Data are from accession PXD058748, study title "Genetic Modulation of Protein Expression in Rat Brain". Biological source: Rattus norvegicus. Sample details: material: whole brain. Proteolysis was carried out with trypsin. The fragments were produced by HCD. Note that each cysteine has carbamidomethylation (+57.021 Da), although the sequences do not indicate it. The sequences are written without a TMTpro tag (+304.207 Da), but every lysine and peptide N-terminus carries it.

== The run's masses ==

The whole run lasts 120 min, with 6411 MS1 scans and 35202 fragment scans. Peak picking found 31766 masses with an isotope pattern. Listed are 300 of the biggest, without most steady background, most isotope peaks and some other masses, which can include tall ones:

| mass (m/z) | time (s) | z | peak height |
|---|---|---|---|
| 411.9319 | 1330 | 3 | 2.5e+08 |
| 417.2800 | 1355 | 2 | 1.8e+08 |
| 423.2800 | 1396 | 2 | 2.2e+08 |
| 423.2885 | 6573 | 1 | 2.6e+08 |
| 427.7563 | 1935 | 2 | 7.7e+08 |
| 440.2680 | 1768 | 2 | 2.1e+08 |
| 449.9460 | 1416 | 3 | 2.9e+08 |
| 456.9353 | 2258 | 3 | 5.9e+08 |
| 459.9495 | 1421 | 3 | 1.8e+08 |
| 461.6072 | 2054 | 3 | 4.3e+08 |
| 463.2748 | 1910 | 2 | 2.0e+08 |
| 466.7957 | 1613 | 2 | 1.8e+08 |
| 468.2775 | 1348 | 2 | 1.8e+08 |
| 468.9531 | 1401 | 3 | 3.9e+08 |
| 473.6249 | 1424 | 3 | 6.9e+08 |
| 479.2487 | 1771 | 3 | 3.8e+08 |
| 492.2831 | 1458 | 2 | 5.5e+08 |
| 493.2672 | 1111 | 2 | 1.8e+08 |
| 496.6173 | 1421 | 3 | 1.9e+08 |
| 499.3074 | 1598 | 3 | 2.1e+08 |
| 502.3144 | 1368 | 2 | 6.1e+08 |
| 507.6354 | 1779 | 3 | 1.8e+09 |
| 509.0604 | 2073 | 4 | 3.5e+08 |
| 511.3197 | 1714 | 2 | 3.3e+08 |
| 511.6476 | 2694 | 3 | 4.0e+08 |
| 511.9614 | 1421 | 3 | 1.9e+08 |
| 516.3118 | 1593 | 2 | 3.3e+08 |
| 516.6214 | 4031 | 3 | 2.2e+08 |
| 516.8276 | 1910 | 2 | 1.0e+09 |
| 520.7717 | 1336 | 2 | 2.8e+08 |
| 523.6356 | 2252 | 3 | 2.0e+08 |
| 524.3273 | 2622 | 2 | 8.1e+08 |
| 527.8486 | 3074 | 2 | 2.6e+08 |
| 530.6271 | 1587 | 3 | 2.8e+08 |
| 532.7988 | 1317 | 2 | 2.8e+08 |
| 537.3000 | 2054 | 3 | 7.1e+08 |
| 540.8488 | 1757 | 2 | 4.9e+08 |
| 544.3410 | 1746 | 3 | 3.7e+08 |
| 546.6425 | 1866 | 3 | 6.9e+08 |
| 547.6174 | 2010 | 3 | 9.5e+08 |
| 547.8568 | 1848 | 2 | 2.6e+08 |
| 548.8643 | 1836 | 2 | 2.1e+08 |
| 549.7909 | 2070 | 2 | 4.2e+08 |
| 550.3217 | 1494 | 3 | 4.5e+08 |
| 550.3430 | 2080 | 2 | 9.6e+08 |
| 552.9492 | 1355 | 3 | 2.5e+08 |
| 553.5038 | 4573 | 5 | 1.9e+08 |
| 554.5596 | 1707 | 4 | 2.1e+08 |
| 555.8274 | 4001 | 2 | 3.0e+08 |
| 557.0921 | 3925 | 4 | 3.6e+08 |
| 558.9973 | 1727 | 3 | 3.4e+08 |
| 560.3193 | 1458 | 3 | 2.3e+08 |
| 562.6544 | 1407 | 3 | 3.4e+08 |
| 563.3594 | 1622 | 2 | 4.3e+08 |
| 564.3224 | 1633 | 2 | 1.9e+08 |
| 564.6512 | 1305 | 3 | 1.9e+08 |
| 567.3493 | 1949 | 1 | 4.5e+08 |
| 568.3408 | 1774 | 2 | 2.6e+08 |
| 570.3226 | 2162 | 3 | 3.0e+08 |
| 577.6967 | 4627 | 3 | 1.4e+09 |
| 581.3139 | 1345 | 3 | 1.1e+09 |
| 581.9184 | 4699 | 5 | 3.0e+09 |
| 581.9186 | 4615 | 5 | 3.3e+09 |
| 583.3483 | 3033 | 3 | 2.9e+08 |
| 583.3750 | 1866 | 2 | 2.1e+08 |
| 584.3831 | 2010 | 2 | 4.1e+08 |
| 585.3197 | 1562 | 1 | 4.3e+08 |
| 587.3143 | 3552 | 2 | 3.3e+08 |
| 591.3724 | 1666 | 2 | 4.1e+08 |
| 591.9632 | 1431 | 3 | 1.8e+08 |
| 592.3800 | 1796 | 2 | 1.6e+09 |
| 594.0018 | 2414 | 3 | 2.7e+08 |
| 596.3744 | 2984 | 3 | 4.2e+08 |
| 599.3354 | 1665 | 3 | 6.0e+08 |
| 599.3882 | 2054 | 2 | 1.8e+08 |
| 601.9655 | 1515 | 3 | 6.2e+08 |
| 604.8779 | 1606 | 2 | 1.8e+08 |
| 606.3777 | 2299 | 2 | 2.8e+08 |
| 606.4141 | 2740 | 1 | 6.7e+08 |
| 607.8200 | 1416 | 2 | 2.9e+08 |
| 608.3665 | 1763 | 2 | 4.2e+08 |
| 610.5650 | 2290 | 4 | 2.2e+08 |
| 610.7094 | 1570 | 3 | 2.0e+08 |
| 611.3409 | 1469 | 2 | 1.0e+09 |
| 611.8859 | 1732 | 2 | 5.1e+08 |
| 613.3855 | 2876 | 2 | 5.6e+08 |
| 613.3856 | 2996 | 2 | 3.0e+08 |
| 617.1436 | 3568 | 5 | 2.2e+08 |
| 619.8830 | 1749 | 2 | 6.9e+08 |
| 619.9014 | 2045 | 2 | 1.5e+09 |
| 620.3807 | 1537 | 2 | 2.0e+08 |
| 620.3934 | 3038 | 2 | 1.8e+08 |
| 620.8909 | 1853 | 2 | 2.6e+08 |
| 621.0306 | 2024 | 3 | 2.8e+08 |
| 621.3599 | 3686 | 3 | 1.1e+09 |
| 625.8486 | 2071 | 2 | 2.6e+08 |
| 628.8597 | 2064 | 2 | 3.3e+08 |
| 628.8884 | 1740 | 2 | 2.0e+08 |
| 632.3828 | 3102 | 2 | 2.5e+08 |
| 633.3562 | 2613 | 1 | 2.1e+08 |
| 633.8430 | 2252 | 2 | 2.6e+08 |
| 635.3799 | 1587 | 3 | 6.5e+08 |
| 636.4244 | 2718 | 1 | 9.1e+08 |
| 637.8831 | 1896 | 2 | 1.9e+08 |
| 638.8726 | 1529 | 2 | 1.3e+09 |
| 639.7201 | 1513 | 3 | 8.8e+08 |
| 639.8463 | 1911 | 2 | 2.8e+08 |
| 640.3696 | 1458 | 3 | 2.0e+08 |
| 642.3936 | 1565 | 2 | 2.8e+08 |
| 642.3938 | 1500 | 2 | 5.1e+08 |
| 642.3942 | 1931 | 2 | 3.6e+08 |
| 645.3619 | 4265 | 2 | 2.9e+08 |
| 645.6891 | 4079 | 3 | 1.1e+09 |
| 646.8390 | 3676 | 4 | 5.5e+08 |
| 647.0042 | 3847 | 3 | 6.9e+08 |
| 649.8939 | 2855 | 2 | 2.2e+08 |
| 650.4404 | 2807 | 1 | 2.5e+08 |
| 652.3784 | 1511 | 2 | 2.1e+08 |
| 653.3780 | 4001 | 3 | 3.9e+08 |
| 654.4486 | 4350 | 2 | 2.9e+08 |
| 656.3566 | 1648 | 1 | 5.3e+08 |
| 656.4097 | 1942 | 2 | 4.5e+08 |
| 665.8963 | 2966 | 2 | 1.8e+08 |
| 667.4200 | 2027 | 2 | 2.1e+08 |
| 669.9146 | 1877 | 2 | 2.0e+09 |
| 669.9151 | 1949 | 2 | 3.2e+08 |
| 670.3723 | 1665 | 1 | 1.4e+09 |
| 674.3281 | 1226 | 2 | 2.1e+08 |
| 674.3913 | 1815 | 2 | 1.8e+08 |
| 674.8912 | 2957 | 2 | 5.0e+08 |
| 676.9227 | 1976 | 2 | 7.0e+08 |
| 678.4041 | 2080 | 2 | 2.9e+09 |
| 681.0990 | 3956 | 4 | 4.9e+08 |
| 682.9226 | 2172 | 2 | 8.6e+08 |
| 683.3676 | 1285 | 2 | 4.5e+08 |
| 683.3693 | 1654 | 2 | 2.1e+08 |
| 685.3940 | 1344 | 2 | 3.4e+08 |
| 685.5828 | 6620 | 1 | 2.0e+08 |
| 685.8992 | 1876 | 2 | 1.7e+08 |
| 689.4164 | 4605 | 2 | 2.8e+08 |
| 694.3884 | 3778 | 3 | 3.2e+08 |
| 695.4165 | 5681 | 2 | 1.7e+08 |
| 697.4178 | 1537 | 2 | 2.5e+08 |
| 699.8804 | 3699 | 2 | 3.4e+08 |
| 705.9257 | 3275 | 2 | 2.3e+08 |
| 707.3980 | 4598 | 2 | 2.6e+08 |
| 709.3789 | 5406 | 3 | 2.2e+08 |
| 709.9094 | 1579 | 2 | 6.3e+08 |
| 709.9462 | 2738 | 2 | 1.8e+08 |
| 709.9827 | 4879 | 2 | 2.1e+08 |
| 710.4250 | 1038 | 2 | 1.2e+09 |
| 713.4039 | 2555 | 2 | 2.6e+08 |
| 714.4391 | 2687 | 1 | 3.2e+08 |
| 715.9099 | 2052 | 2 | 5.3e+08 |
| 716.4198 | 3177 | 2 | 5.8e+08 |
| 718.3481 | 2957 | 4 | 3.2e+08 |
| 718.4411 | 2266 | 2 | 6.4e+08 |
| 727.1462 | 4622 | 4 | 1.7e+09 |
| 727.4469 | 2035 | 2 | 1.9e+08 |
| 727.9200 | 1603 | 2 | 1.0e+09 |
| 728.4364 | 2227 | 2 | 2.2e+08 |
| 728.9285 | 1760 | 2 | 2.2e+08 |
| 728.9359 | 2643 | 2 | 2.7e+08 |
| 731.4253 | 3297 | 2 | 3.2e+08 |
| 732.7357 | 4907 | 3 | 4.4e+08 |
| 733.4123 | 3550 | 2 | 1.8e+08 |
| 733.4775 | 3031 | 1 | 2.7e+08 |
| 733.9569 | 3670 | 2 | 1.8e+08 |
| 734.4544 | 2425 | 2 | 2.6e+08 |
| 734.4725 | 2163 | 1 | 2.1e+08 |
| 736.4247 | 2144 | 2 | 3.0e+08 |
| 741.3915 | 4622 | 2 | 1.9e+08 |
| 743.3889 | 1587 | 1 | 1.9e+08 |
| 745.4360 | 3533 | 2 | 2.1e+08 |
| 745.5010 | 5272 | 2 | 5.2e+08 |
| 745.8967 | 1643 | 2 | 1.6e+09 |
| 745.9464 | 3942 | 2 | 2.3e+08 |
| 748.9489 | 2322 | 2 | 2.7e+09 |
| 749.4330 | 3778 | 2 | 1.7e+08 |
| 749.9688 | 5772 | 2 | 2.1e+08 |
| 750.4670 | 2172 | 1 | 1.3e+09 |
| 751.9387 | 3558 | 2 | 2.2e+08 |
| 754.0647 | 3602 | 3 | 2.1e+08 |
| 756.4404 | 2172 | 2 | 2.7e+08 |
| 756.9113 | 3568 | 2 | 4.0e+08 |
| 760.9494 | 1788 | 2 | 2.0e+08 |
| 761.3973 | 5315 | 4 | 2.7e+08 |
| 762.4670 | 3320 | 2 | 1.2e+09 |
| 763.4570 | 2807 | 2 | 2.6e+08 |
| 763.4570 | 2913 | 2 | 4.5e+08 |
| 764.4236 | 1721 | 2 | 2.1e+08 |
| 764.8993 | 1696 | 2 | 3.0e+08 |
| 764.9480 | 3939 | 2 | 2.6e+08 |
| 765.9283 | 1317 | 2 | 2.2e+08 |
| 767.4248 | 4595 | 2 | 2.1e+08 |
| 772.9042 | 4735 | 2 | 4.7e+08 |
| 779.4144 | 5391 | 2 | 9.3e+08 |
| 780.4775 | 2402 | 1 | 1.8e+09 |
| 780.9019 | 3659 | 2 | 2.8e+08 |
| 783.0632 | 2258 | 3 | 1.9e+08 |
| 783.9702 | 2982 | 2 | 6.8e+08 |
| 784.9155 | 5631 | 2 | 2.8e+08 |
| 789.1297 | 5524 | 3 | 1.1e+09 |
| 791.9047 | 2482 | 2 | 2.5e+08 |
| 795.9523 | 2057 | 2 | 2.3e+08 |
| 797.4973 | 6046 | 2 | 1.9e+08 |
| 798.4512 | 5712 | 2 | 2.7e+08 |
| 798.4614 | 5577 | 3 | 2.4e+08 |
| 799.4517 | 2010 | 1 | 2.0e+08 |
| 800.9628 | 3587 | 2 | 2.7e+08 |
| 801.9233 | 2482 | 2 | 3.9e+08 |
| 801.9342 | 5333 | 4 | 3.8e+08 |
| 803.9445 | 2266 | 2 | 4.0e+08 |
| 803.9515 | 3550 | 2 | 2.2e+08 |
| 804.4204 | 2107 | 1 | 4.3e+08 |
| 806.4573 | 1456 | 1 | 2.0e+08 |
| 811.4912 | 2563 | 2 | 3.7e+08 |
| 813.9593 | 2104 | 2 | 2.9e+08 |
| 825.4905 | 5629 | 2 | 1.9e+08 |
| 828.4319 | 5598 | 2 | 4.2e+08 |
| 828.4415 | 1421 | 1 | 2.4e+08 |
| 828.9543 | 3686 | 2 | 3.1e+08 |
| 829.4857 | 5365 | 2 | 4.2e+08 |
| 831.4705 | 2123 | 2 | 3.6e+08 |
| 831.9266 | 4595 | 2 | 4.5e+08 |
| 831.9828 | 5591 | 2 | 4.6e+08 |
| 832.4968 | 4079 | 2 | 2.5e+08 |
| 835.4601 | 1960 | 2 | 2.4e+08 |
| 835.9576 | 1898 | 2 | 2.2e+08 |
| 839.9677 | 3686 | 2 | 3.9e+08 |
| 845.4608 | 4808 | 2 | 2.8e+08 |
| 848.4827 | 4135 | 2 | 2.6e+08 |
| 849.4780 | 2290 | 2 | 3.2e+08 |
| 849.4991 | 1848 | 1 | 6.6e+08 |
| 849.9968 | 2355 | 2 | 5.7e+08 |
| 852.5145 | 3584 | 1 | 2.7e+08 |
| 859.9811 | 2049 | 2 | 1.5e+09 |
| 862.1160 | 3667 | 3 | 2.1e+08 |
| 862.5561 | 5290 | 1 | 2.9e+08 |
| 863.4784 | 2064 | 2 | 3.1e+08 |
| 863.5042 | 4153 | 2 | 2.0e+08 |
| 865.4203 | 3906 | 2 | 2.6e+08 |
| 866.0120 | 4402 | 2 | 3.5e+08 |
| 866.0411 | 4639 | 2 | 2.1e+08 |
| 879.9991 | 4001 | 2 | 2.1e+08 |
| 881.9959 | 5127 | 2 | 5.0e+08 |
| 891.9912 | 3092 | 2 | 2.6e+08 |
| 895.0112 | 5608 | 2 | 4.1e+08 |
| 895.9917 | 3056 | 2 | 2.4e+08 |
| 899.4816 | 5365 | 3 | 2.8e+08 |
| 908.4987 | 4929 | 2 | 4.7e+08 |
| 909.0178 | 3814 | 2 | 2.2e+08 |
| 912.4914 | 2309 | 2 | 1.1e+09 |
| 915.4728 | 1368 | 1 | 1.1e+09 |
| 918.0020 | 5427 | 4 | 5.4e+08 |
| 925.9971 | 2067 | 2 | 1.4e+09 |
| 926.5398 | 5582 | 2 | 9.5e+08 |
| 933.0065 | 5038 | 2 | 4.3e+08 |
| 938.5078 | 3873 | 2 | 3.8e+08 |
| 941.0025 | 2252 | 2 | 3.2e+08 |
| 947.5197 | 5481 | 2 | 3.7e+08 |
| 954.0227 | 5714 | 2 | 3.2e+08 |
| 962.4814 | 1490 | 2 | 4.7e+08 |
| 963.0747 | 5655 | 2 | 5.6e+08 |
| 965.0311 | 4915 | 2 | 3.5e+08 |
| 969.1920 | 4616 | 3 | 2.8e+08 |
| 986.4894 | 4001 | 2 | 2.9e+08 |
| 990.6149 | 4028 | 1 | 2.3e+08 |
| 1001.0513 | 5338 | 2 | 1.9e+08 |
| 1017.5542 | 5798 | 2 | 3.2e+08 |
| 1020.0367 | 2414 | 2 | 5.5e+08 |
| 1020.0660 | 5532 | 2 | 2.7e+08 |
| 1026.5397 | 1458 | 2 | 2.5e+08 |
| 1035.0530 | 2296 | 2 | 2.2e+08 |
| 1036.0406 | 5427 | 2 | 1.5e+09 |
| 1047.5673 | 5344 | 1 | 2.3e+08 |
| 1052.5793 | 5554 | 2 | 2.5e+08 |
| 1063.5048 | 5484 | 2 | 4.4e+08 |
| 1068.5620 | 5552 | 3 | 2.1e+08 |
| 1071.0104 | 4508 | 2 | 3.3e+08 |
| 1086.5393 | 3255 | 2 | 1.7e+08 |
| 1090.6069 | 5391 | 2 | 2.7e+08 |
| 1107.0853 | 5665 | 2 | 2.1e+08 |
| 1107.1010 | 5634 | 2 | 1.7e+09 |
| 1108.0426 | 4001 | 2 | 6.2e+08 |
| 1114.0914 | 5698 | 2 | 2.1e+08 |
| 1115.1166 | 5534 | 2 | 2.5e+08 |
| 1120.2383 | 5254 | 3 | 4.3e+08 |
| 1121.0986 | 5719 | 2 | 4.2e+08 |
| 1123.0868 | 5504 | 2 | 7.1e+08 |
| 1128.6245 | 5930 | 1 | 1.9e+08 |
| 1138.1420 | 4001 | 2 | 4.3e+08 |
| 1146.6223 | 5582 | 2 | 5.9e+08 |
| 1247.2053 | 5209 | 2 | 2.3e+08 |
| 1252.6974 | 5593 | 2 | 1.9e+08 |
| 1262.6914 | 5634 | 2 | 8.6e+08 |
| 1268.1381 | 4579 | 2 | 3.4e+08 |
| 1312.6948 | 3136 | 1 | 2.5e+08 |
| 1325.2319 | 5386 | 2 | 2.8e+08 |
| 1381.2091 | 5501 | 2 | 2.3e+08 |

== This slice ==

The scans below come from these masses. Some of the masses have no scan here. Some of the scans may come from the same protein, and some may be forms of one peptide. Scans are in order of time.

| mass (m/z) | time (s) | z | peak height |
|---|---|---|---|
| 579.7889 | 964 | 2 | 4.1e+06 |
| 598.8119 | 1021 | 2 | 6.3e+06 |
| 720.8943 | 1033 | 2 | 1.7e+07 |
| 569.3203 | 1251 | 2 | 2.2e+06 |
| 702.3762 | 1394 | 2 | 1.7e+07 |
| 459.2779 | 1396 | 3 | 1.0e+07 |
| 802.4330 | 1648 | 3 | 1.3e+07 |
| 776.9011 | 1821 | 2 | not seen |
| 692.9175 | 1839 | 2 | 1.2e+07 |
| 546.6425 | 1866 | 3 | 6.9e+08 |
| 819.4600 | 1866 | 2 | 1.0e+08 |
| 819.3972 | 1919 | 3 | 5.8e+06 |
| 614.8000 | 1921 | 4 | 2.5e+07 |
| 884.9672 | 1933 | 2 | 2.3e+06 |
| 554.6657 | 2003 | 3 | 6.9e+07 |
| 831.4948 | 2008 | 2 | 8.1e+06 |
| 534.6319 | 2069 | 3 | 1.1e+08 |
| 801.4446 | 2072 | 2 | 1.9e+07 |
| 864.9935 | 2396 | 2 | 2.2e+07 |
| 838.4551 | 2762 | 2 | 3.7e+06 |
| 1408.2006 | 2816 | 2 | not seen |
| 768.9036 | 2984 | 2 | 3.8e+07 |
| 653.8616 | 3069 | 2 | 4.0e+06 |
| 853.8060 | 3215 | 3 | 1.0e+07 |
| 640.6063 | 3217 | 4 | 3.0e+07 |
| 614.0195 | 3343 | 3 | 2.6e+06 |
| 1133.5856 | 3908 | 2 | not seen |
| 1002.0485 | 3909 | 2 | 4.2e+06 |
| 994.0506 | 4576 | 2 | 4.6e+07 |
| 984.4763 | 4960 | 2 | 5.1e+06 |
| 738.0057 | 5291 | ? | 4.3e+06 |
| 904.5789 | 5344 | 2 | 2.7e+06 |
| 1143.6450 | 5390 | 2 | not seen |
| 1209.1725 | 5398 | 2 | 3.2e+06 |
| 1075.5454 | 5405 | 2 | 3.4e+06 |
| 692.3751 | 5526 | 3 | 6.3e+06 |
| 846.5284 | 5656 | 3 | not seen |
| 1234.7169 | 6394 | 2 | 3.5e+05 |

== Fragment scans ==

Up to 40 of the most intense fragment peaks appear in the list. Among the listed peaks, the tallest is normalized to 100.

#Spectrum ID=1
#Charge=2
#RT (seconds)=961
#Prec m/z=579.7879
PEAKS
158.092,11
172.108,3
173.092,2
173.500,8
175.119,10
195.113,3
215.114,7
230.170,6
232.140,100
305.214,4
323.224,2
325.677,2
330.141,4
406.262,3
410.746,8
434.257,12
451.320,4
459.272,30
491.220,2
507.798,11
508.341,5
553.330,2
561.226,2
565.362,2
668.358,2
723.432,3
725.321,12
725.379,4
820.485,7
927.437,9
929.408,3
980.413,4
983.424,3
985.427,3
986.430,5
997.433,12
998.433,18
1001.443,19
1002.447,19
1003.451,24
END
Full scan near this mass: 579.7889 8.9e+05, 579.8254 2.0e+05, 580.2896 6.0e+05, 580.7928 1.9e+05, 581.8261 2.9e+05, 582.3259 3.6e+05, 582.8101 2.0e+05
Assigned peaks:
158.092 y1-NH3
175.119 y1
215.114 y2-NH3
232.140 y2
305.214 whole tag
330.141 y3-NH3
406.262 a1
434.257 b1
491.220 y5
553.330 a2
561.226 y6-NH3
668.358 b3
725.321 y7
725.379 b4
927.437 b6
Suggested sequence: EFSGSDGR
Confidence: 99%

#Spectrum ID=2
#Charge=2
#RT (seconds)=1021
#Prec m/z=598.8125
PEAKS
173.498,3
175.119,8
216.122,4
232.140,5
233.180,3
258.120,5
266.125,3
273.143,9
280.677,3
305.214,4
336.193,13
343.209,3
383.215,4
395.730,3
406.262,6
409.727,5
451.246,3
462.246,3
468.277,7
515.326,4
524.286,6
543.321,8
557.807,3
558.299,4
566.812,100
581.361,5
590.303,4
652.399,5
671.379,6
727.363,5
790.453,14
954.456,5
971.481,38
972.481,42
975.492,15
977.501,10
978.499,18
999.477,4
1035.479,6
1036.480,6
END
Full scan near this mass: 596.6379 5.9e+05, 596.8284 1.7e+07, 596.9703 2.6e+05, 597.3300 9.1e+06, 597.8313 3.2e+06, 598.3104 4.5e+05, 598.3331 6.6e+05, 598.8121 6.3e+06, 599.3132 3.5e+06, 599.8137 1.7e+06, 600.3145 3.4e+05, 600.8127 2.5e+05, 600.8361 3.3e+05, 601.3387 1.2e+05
Assigned peaks:
175.119 y1
232.140 y2
305.214 whole tag
406.262 b1
409.727 b4++
462.246 y4-CH4SO
515.326 a2
543.321 b2
566.812 precursor-CH4SO++
590.303 precursor-NH3++
671.379 b3
727.363 y6-CH4SO
Suggested sequence: THQFM[+15.9949]GR
Confidence: 90%

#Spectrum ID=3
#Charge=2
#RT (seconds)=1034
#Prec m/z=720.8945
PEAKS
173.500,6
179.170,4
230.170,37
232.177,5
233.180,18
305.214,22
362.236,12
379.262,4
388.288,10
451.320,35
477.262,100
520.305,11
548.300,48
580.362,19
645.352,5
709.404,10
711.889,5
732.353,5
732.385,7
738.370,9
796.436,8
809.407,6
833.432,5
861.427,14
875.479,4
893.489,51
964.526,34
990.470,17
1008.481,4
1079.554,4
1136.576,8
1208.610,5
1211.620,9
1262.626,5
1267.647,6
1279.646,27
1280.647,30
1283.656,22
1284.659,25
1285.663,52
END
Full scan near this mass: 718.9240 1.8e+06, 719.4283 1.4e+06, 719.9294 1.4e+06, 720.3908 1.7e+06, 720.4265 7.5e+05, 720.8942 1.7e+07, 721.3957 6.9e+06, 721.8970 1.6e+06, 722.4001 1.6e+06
Assigned peaks:
305.214 whole tag
362.236 b1
451.320 y1
477.262 b2
520.305 a3
548.300 b3
580.362 y2
645.352 b4
709.404 y3
711.889 precursor-H2O++
732.385 b5
796.436 y4
833.432 a6
861.427 b6
875.479 y5-H2O
893.489 y5
964.526 y6
990.470 b7
1079.554 y7
Suggested sequence: GDAPSEEK
Confidence: 99%

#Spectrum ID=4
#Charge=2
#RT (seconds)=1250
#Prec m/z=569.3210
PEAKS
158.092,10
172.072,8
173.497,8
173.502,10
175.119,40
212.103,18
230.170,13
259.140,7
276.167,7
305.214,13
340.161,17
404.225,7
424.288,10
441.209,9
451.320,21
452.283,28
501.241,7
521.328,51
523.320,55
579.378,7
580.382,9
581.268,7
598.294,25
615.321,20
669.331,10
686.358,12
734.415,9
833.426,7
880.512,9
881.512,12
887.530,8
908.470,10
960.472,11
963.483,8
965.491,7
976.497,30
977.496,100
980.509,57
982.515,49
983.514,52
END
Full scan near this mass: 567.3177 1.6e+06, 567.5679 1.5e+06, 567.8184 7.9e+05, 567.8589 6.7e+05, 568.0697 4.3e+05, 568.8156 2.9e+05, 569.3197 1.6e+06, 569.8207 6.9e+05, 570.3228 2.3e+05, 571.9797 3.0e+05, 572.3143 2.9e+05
Assigned peaks:
158.092 y1-NH3
175.119 y1
259.140 y2-NH3
276.167 y2
305.214 whole tag
340.161 internal PNQ
404.225 y3
424.288 a1
441.209 internal PNQT
452.283 b1
501.241 y4-NH3
523.320 b2
598.294 y5-NH3
615.321 y5
669.331 y6-NH3
686.358 y6
734.415 b4
Suggested sequence: FAPNQTR
Confidence: 99%

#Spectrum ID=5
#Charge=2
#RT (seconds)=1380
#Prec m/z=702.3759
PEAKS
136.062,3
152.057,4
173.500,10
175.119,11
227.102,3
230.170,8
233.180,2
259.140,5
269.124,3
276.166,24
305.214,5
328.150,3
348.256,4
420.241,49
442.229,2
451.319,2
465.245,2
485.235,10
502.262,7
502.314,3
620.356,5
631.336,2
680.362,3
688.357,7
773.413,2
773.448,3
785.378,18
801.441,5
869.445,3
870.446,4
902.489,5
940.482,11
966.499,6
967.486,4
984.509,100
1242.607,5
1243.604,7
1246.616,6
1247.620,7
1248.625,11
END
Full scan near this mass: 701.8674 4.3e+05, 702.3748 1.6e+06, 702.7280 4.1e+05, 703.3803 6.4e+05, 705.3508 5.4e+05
Assigned peaks:
175.119 y1
227.102 internal PE
259.140 y2-NH3
269.124 internal PNG
276.166 y2
305.214 whole tag
328.150 internal TPE
420.241 b1
485.235 y4-NH3
502.262 y4
631.336 b3
688.357 b4
773.413 y7
773.448 a5
801.441 b5
869.445 y8-H2O
902.489 b6
966.499 y9-H2O
967.486 y9-NH3
984.509 y9
Suggested sequence: DPNGLTPETR
Confidence: 99%

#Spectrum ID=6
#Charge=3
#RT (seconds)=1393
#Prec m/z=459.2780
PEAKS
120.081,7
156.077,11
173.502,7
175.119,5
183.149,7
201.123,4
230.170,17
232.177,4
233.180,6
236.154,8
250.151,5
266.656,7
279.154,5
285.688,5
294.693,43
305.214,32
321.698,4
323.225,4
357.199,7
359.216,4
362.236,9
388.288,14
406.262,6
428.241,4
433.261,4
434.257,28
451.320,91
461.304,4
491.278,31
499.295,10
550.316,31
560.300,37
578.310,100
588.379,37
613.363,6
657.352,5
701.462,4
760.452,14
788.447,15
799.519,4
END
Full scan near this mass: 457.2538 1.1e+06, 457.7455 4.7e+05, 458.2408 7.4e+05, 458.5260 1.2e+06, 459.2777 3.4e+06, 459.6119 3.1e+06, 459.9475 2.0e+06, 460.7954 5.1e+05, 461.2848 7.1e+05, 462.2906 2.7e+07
Assigned peaks:
294.693 y2++
305.214 whole tag
406.262 a1
434.257 b1
451.320 y1
491.278 b2
550.316 a3
560.300 b3-H2O
578.310 b3
588.379 y2
657.352 b4-H2O
701.462 y3
760.452 a5
788.447 b5
Suggested sequence: EGSPLHK
Confidence: 99%

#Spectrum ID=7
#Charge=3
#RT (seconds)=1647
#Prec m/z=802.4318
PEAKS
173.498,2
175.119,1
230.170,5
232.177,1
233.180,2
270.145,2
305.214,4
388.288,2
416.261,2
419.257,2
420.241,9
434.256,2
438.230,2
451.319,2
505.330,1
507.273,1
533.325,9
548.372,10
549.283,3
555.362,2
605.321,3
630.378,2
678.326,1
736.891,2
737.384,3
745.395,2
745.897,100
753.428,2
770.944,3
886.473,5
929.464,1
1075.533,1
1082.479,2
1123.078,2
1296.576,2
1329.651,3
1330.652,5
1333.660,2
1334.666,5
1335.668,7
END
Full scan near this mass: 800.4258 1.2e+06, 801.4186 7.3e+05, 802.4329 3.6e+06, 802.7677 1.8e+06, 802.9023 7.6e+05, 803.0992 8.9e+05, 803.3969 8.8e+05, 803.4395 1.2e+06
Assigned peaks:
305.214 whole tag
434.256 b1
451.319 y1
548.372 y2
549.283 b2
555.362 y4++
678.326 b3
929.464 b11++
1082.479 b7
1296.576 b9
Suggested sequence: EDETSTDVDEKPK
Confidence: 90%

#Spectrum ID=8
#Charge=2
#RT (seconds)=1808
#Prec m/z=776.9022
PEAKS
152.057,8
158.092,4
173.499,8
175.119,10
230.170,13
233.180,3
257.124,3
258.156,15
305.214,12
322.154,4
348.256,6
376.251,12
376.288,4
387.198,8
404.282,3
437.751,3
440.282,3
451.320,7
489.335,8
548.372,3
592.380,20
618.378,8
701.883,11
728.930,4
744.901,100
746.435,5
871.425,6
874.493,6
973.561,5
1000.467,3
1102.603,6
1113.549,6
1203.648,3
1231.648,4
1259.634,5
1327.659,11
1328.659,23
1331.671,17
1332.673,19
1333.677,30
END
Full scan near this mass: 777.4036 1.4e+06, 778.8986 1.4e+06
Assigned peaks:
158.092 y1-NH3
175.119 y1
258.156 y2-CH4SO
305.214 whole tag
322.154 y2
348.256 a1
376.251 b1
387.198 y3-CH4SO
489.335 b2
618.378 b3
744.901 precursor-CH4SO++
746.435 b4
871.425 y7-CH4SO
874.493 b5
973.561 b6
1000.467 y8-CH4SO
1102.603 b7
1113.549 y9-CH4SO
1203.648 a8
1231.648 b8
Suggested sequence: ALEQQVEEM[+15.9949]R
Confidence: 99%

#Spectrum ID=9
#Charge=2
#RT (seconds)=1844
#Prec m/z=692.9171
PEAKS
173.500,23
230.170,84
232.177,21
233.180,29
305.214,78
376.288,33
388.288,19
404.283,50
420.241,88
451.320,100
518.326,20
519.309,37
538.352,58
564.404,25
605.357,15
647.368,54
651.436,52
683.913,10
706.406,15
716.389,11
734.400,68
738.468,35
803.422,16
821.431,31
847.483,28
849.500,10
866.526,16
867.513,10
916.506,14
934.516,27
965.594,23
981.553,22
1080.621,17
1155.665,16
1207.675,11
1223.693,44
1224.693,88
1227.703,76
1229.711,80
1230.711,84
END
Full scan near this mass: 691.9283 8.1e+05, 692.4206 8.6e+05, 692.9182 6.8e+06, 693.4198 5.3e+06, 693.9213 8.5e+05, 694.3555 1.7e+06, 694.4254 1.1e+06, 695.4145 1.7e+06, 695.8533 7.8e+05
Assigned peaks:
305.214 whole tag
376.288 a1
404.283 b1
451.320 y1
518.326 b2
538.352 y2
605.357 b3
651.436 y3
683.913 precursor-H2O++
706.406 a4
716.389 b4-H2O
734.400 b4
847.483 b5
849.500 y5-H2O
867.513 y5
916.506 b6-H2O
934.516 b6
981.553 y6
Suggested sequence: VNSEISK
Confidence: 99%

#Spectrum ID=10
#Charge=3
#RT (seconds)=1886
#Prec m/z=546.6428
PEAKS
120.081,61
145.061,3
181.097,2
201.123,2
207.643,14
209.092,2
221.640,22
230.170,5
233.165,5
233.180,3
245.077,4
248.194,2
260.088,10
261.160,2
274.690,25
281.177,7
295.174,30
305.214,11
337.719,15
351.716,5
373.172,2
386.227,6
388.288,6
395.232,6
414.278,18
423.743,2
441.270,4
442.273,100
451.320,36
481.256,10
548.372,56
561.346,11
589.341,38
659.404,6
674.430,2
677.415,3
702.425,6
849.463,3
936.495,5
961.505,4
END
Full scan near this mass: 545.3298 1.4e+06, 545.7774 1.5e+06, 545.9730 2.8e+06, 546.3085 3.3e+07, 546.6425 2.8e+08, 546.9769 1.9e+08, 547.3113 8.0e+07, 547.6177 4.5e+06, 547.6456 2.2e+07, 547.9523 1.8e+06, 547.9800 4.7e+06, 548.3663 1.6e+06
Assigned peaks:
120.081 imm(F)
145.061 internal SG
201.123 internal IS
221.640 b1++
233.165 internal FI-CO
245.077 internal DE
260.088 internal SGD
261.160 internal FI
274.690 y2++
295.174 b2++
305.214 whole tag
351.716 b3++
373.172 internal ISGD
386.227 b4-H2O++
395.232 b4++
414.278 a1
423.743 b5++
442.273 b1
451.320 y1
481.256 b6++
548.372 y2
561.346 a2
589.341 b2
659.404 y3-H2O
674.430 a3
677.415 y3
702.425 b3
849.463 y5
936.495 y6
961.505 b6
Suggested sequence: HFISGDEPK
Confidence: 99%

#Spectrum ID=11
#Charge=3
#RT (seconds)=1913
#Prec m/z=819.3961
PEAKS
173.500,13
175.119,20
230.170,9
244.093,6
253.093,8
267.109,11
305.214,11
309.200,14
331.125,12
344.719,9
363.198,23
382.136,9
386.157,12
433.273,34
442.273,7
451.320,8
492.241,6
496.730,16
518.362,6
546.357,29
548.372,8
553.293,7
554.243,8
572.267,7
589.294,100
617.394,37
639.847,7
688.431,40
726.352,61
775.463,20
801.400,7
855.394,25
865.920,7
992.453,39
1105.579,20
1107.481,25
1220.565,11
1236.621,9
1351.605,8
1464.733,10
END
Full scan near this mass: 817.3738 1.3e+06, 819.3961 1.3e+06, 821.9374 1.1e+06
Assigned peaks:
175.119 y1
244.093 internal QD
253.093 internal DH
267.109 internal HE
305.214 whole tag
331.125 internal SQD
363.198 y3
382.136 internal DHE
433.273 b1
492.241 y4
496.730 y8++
518.362 a2
546.357 b2
554.243 y9++
572.267 y5-NH3
589.294 y5
617.394 b3
688.431 b4
726.352 y6
775.463 b5
801.400 b12++
855.394 y7
865.920 b13++
992.453 y8
1105.579 b8
1107.481 y9
1220.565 y10
1236.621 b9
1351.605 y11
1464.733 b11
Suggested sequence: QLAASSQDMIDHEHPESTR
Confidence: 99%

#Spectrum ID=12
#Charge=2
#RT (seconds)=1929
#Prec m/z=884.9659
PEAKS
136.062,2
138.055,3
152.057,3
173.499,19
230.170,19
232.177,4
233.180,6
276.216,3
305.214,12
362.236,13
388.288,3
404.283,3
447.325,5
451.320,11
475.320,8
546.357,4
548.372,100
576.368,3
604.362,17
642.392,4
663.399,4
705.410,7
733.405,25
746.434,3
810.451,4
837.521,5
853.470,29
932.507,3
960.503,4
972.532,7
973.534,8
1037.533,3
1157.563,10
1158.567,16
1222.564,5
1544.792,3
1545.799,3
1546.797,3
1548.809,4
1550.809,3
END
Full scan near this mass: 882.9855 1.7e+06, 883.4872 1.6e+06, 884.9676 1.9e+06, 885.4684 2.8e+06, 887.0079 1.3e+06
Assigned peaks:
305.214 whole tag
362.236 b1
447.325 a2
451.320 y1
475.320 b2
548.372 y2
576.368 a3
604.362 b3
663.399 y3
705.410 a4
733.405 b4
746.434 y4-CH4SO
972.532 y6-CH4SO
1157.563 b8-CH4SO
Suggested sequence: GLEEPEM[+15.9949]DPK
Confidence: 99%

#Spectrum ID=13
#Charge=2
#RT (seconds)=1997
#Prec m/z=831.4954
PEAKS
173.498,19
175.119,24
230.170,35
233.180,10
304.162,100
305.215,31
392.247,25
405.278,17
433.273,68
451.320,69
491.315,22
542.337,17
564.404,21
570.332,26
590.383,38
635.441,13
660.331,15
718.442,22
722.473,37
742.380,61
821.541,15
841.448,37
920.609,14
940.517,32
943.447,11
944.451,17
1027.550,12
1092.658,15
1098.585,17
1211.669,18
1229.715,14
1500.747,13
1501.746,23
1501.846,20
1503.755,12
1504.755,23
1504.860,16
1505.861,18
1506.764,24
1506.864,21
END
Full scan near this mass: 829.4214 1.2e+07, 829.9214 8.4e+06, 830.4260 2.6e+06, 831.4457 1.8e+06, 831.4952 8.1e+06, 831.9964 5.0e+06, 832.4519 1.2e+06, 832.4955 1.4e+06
Assigned peaks:
305.215 whole tag
405.278 a1
433.273 b1
451.320 y1
542.337 a2
564.404 y2
570.332 b2
635.441 y3
722.473 y4
742.380 b4
821.541 y5
841.448 b5
920.609 y6
940.517 b6
1027.550 b7
1092.658 y8
1098.585 b8
1211.669 b9
1229.715 y9
Suggested sequence: QHGDVVSAIK
Confidence: 99%
Probable co-eluting peptide: SVVQPGEGIADER [z=2] - y1 175.119, y2 304.162, b2 491.315, b3 590.383, y6 660.331, b4 718.442, y9 943.447

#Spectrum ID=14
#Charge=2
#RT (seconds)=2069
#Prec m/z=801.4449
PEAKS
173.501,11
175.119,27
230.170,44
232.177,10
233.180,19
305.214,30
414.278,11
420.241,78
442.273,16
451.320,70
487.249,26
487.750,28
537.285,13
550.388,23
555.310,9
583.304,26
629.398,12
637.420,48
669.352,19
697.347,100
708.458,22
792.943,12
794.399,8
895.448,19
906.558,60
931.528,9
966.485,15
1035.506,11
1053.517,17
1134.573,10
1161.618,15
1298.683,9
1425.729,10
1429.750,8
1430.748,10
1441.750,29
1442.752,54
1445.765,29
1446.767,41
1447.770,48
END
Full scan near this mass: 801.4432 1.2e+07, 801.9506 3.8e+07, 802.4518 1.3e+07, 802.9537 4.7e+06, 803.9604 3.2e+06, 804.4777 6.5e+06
Assigned peaks:
175.119 y1
305.214 whole tag
414.278 a1
442.273 b1
487.249 b6++
487.750 b6++ iso1
629.398 y5
792.943 precursor-NH3++
Suggested sequence: HTETAEVLLER
Confidence: 90%
Probable co-eluting peptide: DYNPTASVK [z=2] - y1 451.320, y2 550.388, b2 583.304, y3 637.420, b3 697.347, y4 708.458, b4 794.399, b5 895.448, y6 906.558, b6 966.485, b7 1053.517

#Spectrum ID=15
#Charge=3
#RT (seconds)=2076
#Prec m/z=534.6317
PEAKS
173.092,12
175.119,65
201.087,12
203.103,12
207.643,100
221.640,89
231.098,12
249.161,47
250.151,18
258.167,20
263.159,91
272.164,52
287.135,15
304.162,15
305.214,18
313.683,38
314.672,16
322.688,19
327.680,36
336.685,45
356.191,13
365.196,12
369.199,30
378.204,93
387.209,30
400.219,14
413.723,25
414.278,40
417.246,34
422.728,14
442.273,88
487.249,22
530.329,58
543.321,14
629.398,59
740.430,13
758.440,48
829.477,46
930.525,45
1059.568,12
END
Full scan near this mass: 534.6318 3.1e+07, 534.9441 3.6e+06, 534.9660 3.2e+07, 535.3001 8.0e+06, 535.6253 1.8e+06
The same neutral mass as scan 14, at another charge and at about the same time. Shared peaks include that scan's b1, b6++, y1 and y5.
Assigned peaks:
173.092 internal TA
175.119 y1
201.087 internal AE
203.103 internal TE-CO
221.640 b1++
231.098 internal TE
263.159 b2-H2O++
272.164 b2++
287.135 y2-NH3
304.162 y2
305.214 whole tag
327.680 b3-H2O++
336.685 b3++
378.204 b4-H2O++
387.209 b4++
400.219 y3-NH3
413.723 b5-H2O++
414.278 a1
417.246 y3
422.728 b5++
442.273 b1
487.249 b6++
530.329 y4
543.321 b2
629.398 y5
740.430 y6-H2O
758.440 y6
829.477 y7
930.525 y8
1059.568 y9
Suggested sequence: HTETAEVLLER
Confidence: 99%

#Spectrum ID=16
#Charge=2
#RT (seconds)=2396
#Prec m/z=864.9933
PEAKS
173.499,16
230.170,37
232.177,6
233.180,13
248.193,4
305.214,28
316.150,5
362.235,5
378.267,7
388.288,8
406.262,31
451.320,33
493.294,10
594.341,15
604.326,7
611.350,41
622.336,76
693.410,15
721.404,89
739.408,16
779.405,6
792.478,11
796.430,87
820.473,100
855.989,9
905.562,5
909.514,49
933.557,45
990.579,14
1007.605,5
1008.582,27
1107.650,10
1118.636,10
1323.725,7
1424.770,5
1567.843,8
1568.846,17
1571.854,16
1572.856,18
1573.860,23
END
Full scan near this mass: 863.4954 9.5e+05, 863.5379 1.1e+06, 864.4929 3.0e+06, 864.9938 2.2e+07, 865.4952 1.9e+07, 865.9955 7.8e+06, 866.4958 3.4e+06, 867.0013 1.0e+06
Assigned peaks:
305.214 whole tag
316.150 internal SEV
378.267 a1
406.262 b1
451.320 y1
493.294 b2
594.341 a3
604.326 b3-H2O
611.350 y2
622.336 b3
693.410 a4
721.404 b4
739.408 y3
779.405 y4-NH3
792.478 a5
796.430 y4
820.473 b5
855.989 precursor-H2O++
905.562 a6
909.514 y5
933.557 b6
990.579 b7
1008.582 y6
1107.650 y7
1118.636 b8
1323.725 y9
Suggested sequence: TSEVVIGQCK
Confidence: 99%

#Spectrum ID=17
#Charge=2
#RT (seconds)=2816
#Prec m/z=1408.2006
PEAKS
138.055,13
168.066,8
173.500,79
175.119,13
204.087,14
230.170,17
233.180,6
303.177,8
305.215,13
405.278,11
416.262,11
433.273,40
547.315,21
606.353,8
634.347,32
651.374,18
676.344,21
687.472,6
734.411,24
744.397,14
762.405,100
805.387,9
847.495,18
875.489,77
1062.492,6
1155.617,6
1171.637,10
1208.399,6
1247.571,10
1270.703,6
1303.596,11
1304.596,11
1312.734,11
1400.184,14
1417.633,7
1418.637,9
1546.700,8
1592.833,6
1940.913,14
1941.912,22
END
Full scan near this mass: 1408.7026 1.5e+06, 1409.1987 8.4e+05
Assigned peaks:
175.119 y1
303.177 y2
305.215 whole tag
405.278 a1
416.262 y3
433.273 b1
547.315 b2
606.353 a3
634.347 b3
676.344 y5
734.411 a4
744.397 b4-H2O
762.405 b4
805.387 y6
847.495 a5
875.489 b5
1062.492 y8
1171.637 b8
1270.703 b9
1303.596 y11
1304.596 y11 iso1
1417.633 y12
1418.637 y12 iso1
1940.913 y17
1941.912 y17 iso1
Suggested sequence: QNSQLPAQVQNGPSQEEMEIQR
Confidence: 99%

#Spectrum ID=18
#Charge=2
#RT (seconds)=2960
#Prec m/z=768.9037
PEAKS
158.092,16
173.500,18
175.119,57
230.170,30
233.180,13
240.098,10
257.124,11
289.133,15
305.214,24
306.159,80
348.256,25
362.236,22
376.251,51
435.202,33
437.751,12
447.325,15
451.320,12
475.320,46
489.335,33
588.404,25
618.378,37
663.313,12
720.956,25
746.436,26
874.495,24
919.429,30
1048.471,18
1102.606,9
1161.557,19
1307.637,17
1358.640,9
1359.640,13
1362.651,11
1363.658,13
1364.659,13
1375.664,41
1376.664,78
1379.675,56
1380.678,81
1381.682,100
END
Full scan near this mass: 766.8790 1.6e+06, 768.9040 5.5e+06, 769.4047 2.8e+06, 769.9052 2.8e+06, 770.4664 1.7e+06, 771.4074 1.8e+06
Relative to scan 8, this peptide measures about 16.00 Da lighter. Recurring here: scan 8's b1, b2, b3, b4, b5, b7 and y1. Shifted by that mass: scan 8's y2 to 306.159.
Assigned peaks:
158.092 y1-NH3
175.119 y1
257.124 internal QQ
289.133 y2-NH3
305.214 whole tag
306.159 y2
348.256 a1
376.251 b1
435.202 y3
489.335 b2
618.378 b3
663.313 y5
746.436 b4
874.495 b5
919.429 y7
1048.471 y8
1102.606 b7
1161.557 y9
Suggested sequence: ALEQQVEEMR
Confidence: 99%

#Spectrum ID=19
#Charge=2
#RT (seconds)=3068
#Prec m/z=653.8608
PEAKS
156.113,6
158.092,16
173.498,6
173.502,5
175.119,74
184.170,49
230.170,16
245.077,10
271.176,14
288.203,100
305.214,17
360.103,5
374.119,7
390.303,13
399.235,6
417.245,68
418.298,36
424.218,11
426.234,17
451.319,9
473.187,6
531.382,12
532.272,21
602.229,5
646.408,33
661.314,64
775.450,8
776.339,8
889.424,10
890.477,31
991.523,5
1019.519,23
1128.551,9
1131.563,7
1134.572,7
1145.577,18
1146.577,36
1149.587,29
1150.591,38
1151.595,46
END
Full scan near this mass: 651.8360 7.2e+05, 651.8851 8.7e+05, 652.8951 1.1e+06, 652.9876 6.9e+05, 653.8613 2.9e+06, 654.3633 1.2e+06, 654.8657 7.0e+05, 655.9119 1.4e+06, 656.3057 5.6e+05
Assigned peaks:
158.092 y1-NH3
175.119 y1
245.077 internal DE
271.176 y2-NH3
288.203 y2
305.214 whole tag
360.103 internal DED
374.119 internal EDE
390.303 a1
399.235 y3-H2O
417.245 y3
418.298 b1
473.187 internal LDED
531.382 b2
532.272 y4
646.408 b3
661.314 y5
775.450 b4
776.339 y6
889.424 y7
890.477 b5
991.523 a6
1019.519 b6
Suggested sequence: LLDEDEIR
Confidence: 99%

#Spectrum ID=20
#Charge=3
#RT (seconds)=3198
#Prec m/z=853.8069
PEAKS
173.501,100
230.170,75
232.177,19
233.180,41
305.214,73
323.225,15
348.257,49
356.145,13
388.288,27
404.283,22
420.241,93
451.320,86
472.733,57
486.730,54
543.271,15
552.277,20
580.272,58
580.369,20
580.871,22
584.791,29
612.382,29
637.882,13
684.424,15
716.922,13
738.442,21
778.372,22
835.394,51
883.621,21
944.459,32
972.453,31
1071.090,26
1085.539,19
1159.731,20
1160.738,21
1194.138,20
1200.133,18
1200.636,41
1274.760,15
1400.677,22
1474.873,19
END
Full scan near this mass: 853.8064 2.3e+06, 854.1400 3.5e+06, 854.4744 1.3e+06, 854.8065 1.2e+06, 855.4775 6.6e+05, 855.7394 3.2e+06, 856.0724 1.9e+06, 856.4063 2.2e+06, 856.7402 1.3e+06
Assigned peaks:
305.214 whole tag
420.241 b1
451.320 y1
486.730 b6++
543.271 b7++
552.277 a2
580.272 b2
580.369 y4++
580.871 y4++ iso1
584.791 b8-H2O++
637.882 y5++
778.372 b4
835.394 b5
883.621 y2
944.459 a6
972.453 b6
1085.539 b7
1159.731 y4
1160.738 y4 iso1
1274.760 y5
1400.677 b10
1474.873 y7
Suggested sequence: DCPTGHLTVDEFKK
Confidence: 99%

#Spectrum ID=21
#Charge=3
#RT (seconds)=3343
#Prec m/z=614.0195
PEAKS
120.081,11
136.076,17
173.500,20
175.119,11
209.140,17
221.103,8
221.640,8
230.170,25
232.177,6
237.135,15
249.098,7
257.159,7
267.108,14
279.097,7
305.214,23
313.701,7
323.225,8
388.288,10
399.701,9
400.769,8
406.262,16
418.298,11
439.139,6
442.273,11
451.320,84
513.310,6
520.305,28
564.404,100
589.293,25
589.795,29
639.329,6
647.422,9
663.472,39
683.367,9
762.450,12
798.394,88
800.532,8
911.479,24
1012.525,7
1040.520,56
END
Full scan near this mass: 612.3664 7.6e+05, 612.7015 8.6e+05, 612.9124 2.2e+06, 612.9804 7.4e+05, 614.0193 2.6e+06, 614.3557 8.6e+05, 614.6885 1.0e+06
Assigned peaks:
136.076 imm(Y)
209.140 internal HV-CO
237.135 internal HV
249.098 internal EH-H2O
267.108 internal EH
279.097 internal YD
305.214 whole tag
400.769 y4++
406.262 b1
451.320 y1
520.305 b2
564.404 y2
589.293 b7++
589.795 b7++ iso1
663.472 y3
683.367 b3
798.394 b4
800.532 y4
911.479 b5
1012.525 a6
1040.520 b6
Suggested sequence: TNYDIEHVIK
Confidence: 99%

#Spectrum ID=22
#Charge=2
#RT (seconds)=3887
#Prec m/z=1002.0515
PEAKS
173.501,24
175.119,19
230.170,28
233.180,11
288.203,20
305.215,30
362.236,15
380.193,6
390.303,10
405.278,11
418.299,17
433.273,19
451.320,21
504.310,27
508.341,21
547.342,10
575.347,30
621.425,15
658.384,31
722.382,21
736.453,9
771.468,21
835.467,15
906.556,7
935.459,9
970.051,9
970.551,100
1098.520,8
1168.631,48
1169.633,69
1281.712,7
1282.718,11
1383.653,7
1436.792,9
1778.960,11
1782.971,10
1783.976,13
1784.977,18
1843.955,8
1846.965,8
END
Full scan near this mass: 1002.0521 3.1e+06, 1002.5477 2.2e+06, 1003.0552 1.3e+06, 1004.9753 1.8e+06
Assigned peaks:
175.119 y1
288.203 y2
305.215 whole tag
362.236 b1
380.193 internal PGPQ
405.278 a2
433.273 b2
504.310 b3
575.347 b4
658.384 b5-CH4SO
722.382 b5
771.468 b6-CH4SO
835.467 b6
970.051 precursor-CH4SO++
1168.631 y11
1169.633 y11 iso1
1281.712 y12
1282.718 y12 iso1
Suggested sequence: GAAAM[+15.9949]IPGPQTVATEIR
Confidence: 99%

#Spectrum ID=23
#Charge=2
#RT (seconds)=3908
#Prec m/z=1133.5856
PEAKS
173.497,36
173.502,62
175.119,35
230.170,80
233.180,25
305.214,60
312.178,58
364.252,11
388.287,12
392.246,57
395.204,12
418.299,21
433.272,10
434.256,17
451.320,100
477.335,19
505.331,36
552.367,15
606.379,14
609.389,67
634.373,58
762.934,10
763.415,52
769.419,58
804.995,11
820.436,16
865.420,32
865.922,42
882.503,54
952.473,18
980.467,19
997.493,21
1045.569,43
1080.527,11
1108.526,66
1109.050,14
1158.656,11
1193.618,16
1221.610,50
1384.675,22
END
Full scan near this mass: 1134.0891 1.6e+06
Assigned peaks:
305.214 whole tag
364.252 a1
392.246 b1
451.320 y1
477.335 a2
505.331 b2
552.367 y2
606.379 a3
609.389 y3
634.373 b3
763.415 b4
769.419 y4
820.436 b5
882.503 y5
952.473 a6
980.467 b6
1045.569 y6
1080.527 a7
1108.526 b7
1158.656 y7
1193.618 a8
1221.610 b8
1384.675 b9
Suggested sequence: SLEEGCQIYLCGTK
Confidence: 99%

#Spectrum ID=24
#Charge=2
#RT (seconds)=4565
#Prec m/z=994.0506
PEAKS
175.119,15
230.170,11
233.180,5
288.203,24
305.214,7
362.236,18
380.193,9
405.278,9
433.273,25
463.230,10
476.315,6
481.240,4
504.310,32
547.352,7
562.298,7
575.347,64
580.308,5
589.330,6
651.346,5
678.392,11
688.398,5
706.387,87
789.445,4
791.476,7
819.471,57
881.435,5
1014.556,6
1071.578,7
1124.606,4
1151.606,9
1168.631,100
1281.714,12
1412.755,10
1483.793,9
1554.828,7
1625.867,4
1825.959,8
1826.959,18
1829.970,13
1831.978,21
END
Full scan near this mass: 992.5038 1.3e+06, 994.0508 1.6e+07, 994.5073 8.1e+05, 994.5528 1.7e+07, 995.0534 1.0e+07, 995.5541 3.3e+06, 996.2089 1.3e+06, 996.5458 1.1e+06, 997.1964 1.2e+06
Against scan 22, the neutral mass is about 16.00 Da lighter. The peaks in common include that scan's b1, b2, b3, b4, y1, y2, y11 and y12. Shifted by that mass: scan 22's b5 to 706.387, b6 to 819.471.
Assigned peaks:
175.119 y1
288.203 y2
305.214 whole tag
362.236 b1
380.193 internal PGPQ
405.278 a2
433.273 b2
476.315 a3
481.240 internal PGPQT
504.310 b3
547.352 a4
575.347 b4
580.308 internal PGPQTV
589.330 y5
678.392 a5
688.398 y6
706.387 b5
789.445 y7
791.476 a6
819.471 b6
1014.556 y9
1071.578 y10
1151.606 y11-NH3
1168.631 y11
1281.714 y12
1412.755 y13
1483.793 y14
1554.828 y15
1625.867 y16
Suggested sequence: GAAAMIPGPQTVATEIR
Confidence: 99%

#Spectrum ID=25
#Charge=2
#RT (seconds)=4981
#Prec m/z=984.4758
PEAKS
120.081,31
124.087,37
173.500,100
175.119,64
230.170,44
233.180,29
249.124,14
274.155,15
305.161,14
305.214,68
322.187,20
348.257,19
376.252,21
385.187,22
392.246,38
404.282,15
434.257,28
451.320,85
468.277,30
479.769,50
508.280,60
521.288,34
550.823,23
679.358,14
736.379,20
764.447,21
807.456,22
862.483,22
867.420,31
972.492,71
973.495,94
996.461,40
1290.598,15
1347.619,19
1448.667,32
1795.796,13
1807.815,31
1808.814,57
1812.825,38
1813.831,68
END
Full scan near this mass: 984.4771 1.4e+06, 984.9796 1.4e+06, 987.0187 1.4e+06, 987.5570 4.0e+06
Assigned peaks:
120.081 imm(F)
175.119 y1
305.161 y2-NH3
305.214 whole tag
322.187 y2
392.246 b1
521.288 b2
679.358 b4
736.379 b5
867.420 b6
972.492 y8
996.461 b7
Suggested sequence: SETGGMEPGFTFTFR
Confidence: 99%

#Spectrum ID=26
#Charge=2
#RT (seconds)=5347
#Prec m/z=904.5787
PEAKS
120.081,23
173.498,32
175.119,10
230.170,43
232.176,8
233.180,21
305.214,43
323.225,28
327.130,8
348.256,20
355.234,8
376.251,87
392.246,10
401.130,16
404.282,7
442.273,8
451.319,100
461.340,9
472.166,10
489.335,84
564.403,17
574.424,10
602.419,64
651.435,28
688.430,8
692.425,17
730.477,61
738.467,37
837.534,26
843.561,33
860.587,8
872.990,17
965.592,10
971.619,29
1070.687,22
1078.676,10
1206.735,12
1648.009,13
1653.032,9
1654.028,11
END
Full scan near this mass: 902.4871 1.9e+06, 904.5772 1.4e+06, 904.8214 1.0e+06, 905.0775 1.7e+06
Assigned peaks:
305.214 whole tag
348.256 a1
355.234 internal LLQ
376.251 b1
451.319 y1
461.340 a2
489.335 b2
574.424 a3
602.419 b3
730.477 b4
738.467 y3
843.561 b5
965.592 y5
1078.676 y6
1206.735 y7
Suggested sequence: ALLQIRAMRK
Confidence: 98%

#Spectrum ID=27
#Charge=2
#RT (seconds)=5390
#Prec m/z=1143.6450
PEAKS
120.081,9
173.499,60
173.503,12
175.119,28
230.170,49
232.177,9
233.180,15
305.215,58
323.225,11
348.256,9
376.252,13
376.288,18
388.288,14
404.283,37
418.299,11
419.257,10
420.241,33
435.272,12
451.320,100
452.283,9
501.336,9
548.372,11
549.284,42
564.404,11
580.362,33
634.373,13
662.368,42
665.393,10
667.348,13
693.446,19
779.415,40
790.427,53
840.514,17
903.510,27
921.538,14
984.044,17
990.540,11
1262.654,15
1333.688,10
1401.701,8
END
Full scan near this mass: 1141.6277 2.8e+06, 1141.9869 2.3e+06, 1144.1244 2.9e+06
Assigned peaks:
120.081 imm(F)
305.215 whole tag
420.241 b1
451.320 y1
549.284 b2
580.362 y2
634.373 a3
662.368 b3
693.446 y3
790.427 b4
840.514 y4
903.510 b5
990.540 b6
1262.654 b9
1333.688 b10
Suggested sequence: DEIQISTGNALFIEK
Confidence: 99%

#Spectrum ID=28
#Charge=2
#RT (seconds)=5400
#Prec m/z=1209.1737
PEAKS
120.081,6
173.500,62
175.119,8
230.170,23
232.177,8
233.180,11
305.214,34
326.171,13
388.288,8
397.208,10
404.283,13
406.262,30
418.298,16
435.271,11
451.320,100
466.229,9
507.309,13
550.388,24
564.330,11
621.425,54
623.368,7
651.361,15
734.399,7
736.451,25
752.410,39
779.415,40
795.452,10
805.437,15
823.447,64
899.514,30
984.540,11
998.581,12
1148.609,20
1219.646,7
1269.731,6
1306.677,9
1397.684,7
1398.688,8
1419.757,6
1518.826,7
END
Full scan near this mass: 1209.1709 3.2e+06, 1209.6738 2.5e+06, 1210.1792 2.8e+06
Assigned peaks:
305.214 whole tag
326.171 internal PLD
397.208 internal APLD
406.262 b1
451.320 y1
507.309 b2
550.388 y2
564.330 b3
621.425 y3
623.368 a4
651.361 b4
734.399 b5-H2O
736.451 y4
752.410 b5
795.452 a6
805.437 b6-H2O
823.447 b6
899.514 y5
998.581 y6
1148.609 b9
1219.646 b10
1269.731 y9
1306.677 b11
1419.757 b12
1518.826 b13
Suggested sequence: TTGSTAPLDASLVYDAVK
Confidence: 99%

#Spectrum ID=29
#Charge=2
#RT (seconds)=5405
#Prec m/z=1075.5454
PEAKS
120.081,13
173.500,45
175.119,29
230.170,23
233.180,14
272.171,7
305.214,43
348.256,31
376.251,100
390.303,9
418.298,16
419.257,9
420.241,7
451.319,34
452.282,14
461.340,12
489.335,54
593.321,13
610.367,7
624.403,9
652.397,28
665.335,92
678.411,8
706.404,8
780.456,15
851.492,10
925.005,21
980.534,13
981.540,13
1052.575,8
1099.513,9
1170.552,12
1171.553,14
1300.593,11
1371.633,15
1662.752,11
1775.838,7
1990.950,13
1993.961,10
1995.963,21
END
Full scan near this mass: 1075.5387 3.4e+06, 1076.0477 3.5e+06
Assigned peaks:
120.081 imm(F)
175.119 y1
305.214 whole tag
348.256 a1
376.251 b1
461.340 a2
489.335 b2
624.403 a3
652.397 b3
665.335 y5
780.456 b4
851.492 b5
980.534 b6
981.540 b6 iso1
1099.513 y9
1170.552 y10
1171.553 y10 iso1
Suggested sequence: ALYQAEAFTADFQQSR
Confidence: 99%

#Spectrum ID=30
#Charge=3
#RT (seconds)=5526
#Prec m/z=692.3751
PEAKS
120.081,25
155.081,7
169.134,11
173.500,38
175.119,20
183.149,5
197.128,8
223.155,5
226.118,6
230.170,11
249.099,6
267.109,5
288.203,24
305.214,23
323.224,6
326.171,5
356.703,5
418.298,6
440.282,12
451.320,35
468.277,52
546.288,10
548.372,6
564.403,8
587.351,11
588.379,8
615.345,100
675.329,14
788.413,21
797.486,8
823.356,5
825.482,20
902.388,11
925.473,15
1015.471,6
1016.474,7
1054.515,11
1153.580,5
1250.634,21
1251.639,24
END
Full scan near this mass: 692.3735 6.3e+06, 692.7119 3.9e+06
Assigned peaks:
120.081 imm(F)
169.134 internal PV-CO
175.119 y1
197.128 internal PV
249.099 internal EH-H2O
267.109 internal EH
288.203 y2
305.214 whole tag
326.171 internal PVE
440.282 a1
468.277 b1
546.288 y4
587.351 a2
615.345 b2
675.329 y5
788.413 y6
797.486 a4
825.482 b4
925.473 y7
1054.515 y8
1153.580 y9
1250.634 y10
1251.639 y10 iso1
Suggested sequence: YFPIPVEHLEEEIR
Confidence: 99%

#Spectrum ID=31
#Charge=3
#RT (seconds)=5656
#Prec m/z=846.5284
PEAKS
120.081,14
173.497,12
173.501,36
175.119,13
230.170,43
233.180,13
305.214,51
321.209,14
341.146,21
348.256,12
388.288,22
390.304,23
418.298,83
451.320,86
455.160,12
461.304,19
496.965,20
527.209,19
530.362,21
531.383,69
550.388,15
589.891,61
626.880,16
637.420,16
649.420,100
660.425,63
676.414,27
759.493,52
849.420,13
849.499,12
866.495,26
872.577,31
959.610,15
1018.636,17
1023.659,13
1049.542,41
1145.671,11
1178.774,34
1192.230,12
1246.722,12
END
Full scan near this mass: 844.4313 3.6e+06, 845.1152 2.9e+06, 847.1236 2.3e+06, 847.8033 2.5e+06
Assigned peaks:
305.214 whole tag
390.304 a1
418.298 b1
451.320 y1
530.362 internal PK
531.383 b2
589.891 y5++
649.420 y3
660.425 b3
759.493 b4
872.577 b5
959.610 b6
1145.671 b8
1178.774 y5
1246.722 b9
Suggested sequence: LLEVLSGETLPKPTK
Confidence: 99%

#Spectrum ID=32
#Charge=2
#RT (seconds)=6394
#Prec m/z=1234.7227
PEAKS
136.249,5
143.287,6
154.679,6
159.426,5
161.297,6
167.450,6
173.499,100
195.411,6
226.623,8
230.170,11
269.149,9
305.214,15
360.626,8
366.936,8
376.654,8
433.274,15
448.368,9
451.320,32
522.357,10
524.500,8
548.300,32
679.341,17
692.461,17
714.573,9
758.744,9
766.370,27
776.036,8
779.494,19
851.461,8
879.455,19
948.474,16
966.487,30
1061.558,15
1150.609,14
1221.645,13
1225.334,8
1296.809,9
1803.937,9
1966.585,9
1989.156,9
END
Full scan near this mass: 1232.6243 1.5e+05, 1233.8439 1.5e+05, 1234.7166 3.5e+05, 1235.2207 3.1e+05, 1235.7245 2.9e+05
Assigned peaks:
305.214 whole tag
433.274 b1
451.320 y1
522.357 y2
548.300 b2
679.341 b3
692.461 y4
766.370 b4
779.494 y5
851.461 a5
879.455 b5
948.474 b6-H2O
966.487 b6
1061.558 b7-H2O
1150.609 b8
1221.645 b9
Suggested sequence: QDMSISLAALELLSGLAK
Confidence: 99%

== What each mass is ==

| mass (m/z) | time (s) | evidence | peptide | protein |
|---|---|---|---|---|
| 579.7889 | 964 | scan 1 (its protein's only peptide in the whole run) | EFSGSDGR | Snw1 (rests on one peptide) |
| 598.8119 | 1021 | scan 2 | THQFM[+15.9949]GR | Atp1b2 |
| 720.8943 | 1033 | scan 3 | GDAPSEEK | Gap43 |
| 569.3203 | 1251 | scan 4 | FAPNQTR | Epb41l1 |
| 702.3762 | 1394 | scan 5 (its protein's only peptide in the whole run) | DPNGLTPETR | Rbp4 (rests on one peptide) |
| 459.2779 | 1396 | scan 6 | EGSPLHK | Clip2 |
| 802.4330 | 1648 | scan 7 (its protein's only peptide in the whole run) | EDETSTDVDEKPK | Slc16a1 (rests on one peptide) |
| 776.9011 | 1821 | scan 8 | ALEQQVEEM[+15.9949]R | Myh10 |
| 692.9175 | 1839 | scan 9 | VNSEISK | Map9 |
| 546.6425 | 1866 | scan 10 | HFISGDEPK | Cnp |
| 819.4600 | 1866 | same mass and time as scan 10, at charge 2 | HFISGDEPK | Cnp |
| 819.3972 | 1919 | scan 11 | QLAASSQDMIDHEHPESTR | Sptbn2 |
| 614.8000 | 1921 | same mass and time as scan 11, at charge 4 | QLAASSQDMIDHEHPESTR | Sptbn2 |
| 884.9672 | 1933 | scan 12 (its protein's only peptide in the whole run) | GLEEPEM[+15.9949]DPK | Hnrnpul2 (rests on one peptide) |
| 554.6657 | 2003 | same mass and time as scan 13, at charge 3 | QHGDVVSAIK | Nherf1 |
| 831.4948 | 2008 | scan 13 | QHGDVVSAIK | Nherf1 |
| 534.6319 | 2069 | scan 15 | HTETAEVLLER | Hibch |
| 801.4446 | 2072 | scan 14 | HTETAEVLLER | Hibch |
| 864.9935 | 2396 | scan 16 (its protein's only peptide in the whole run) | TSEVVIGQCK | Hrg (rests on one peptide) |
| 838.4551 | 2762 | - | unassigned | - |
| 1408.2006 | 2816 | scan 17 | QNSQLPAQVQNGPSQEEMEIQR | Enah |
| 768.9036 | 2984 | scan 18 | ALEQQVEEMR | Myh10 |
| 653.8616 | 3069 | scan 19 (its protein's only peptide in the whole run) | LLDEDEIR | Htatsf1 (rests on one peptide) |
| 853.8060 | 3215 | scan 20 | DCPTGHLTVDEFKK | Hpcal1 |
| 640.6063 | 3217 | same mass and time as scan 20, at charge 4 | DCPTGHLTVDEFKK | Hpcal1 |
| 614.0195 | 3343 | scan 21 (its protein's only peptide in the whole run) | TNYDIEHVIK | Anxa6 (rests on one peptide) |
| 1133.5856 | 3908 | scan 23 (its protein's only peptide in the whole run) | SLEEGCQIYLCGTK | Rab24 (rests on one peptide) |
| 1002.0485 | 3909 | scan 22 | GAAAM[+15.9949]IPGPQTVATEIR | Epb41l1 |
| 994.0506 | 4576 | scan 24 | GAAAMIPGPQTVATEIR | Epb41l1 |
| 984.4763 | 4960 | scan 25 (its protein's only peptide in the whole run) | SETGGMEPGFTFTFR | Dnajb2 (rests on one peptide) |
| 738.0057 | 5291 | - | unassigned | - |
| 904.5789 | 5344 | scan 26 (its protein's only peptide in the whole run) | ALLQIRAMRK | Rnf157 (rests on one peptide) |
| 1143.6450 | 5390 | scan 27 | DEIQISTGNALFIEK | Serpina3n |
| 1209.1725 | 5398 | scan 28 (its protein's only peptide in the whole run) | TTGSTAPLDASLVYDAVK | Mapk8ip2 (rests on one peptide) |
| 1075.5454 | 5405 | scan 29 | ALYQAEAFTADFQQSR | Serpina3n |
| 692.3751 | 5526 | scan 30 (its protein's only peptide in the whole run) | YFPIPVEHLEEEIR | Ptpre (rests on one peptide) |
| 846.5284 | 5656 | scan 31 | LLEVLSGETLPKPTK | Sptbn2 |
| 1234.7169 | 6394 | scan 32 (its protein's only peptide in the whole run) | QDMSISLAALELLSGLAK | Ralgapb (rests on one peptide) |

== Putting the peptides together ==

- Scans 4, 22 and 24: 2 peptides of Band 4.1-like protein 1 (Epb41l1, Q9WTP0). These scans cover residues 242-248 and 763-779 of its 879 residues.
- Scans 11 and 31: 2 peptides of Spectrin beta chain, non-erythrocytic 2 (Sptbn2, Q9QWN8). These scans cover residues 94-108 and 1646-1664 of its 2388 residues.
- Scans 27 and 29: 2 peptides of Serine protease inhibitor A3N (Serpina3n, P09006). These scans cover residues 129-143 and 157-172 of its 418 residues.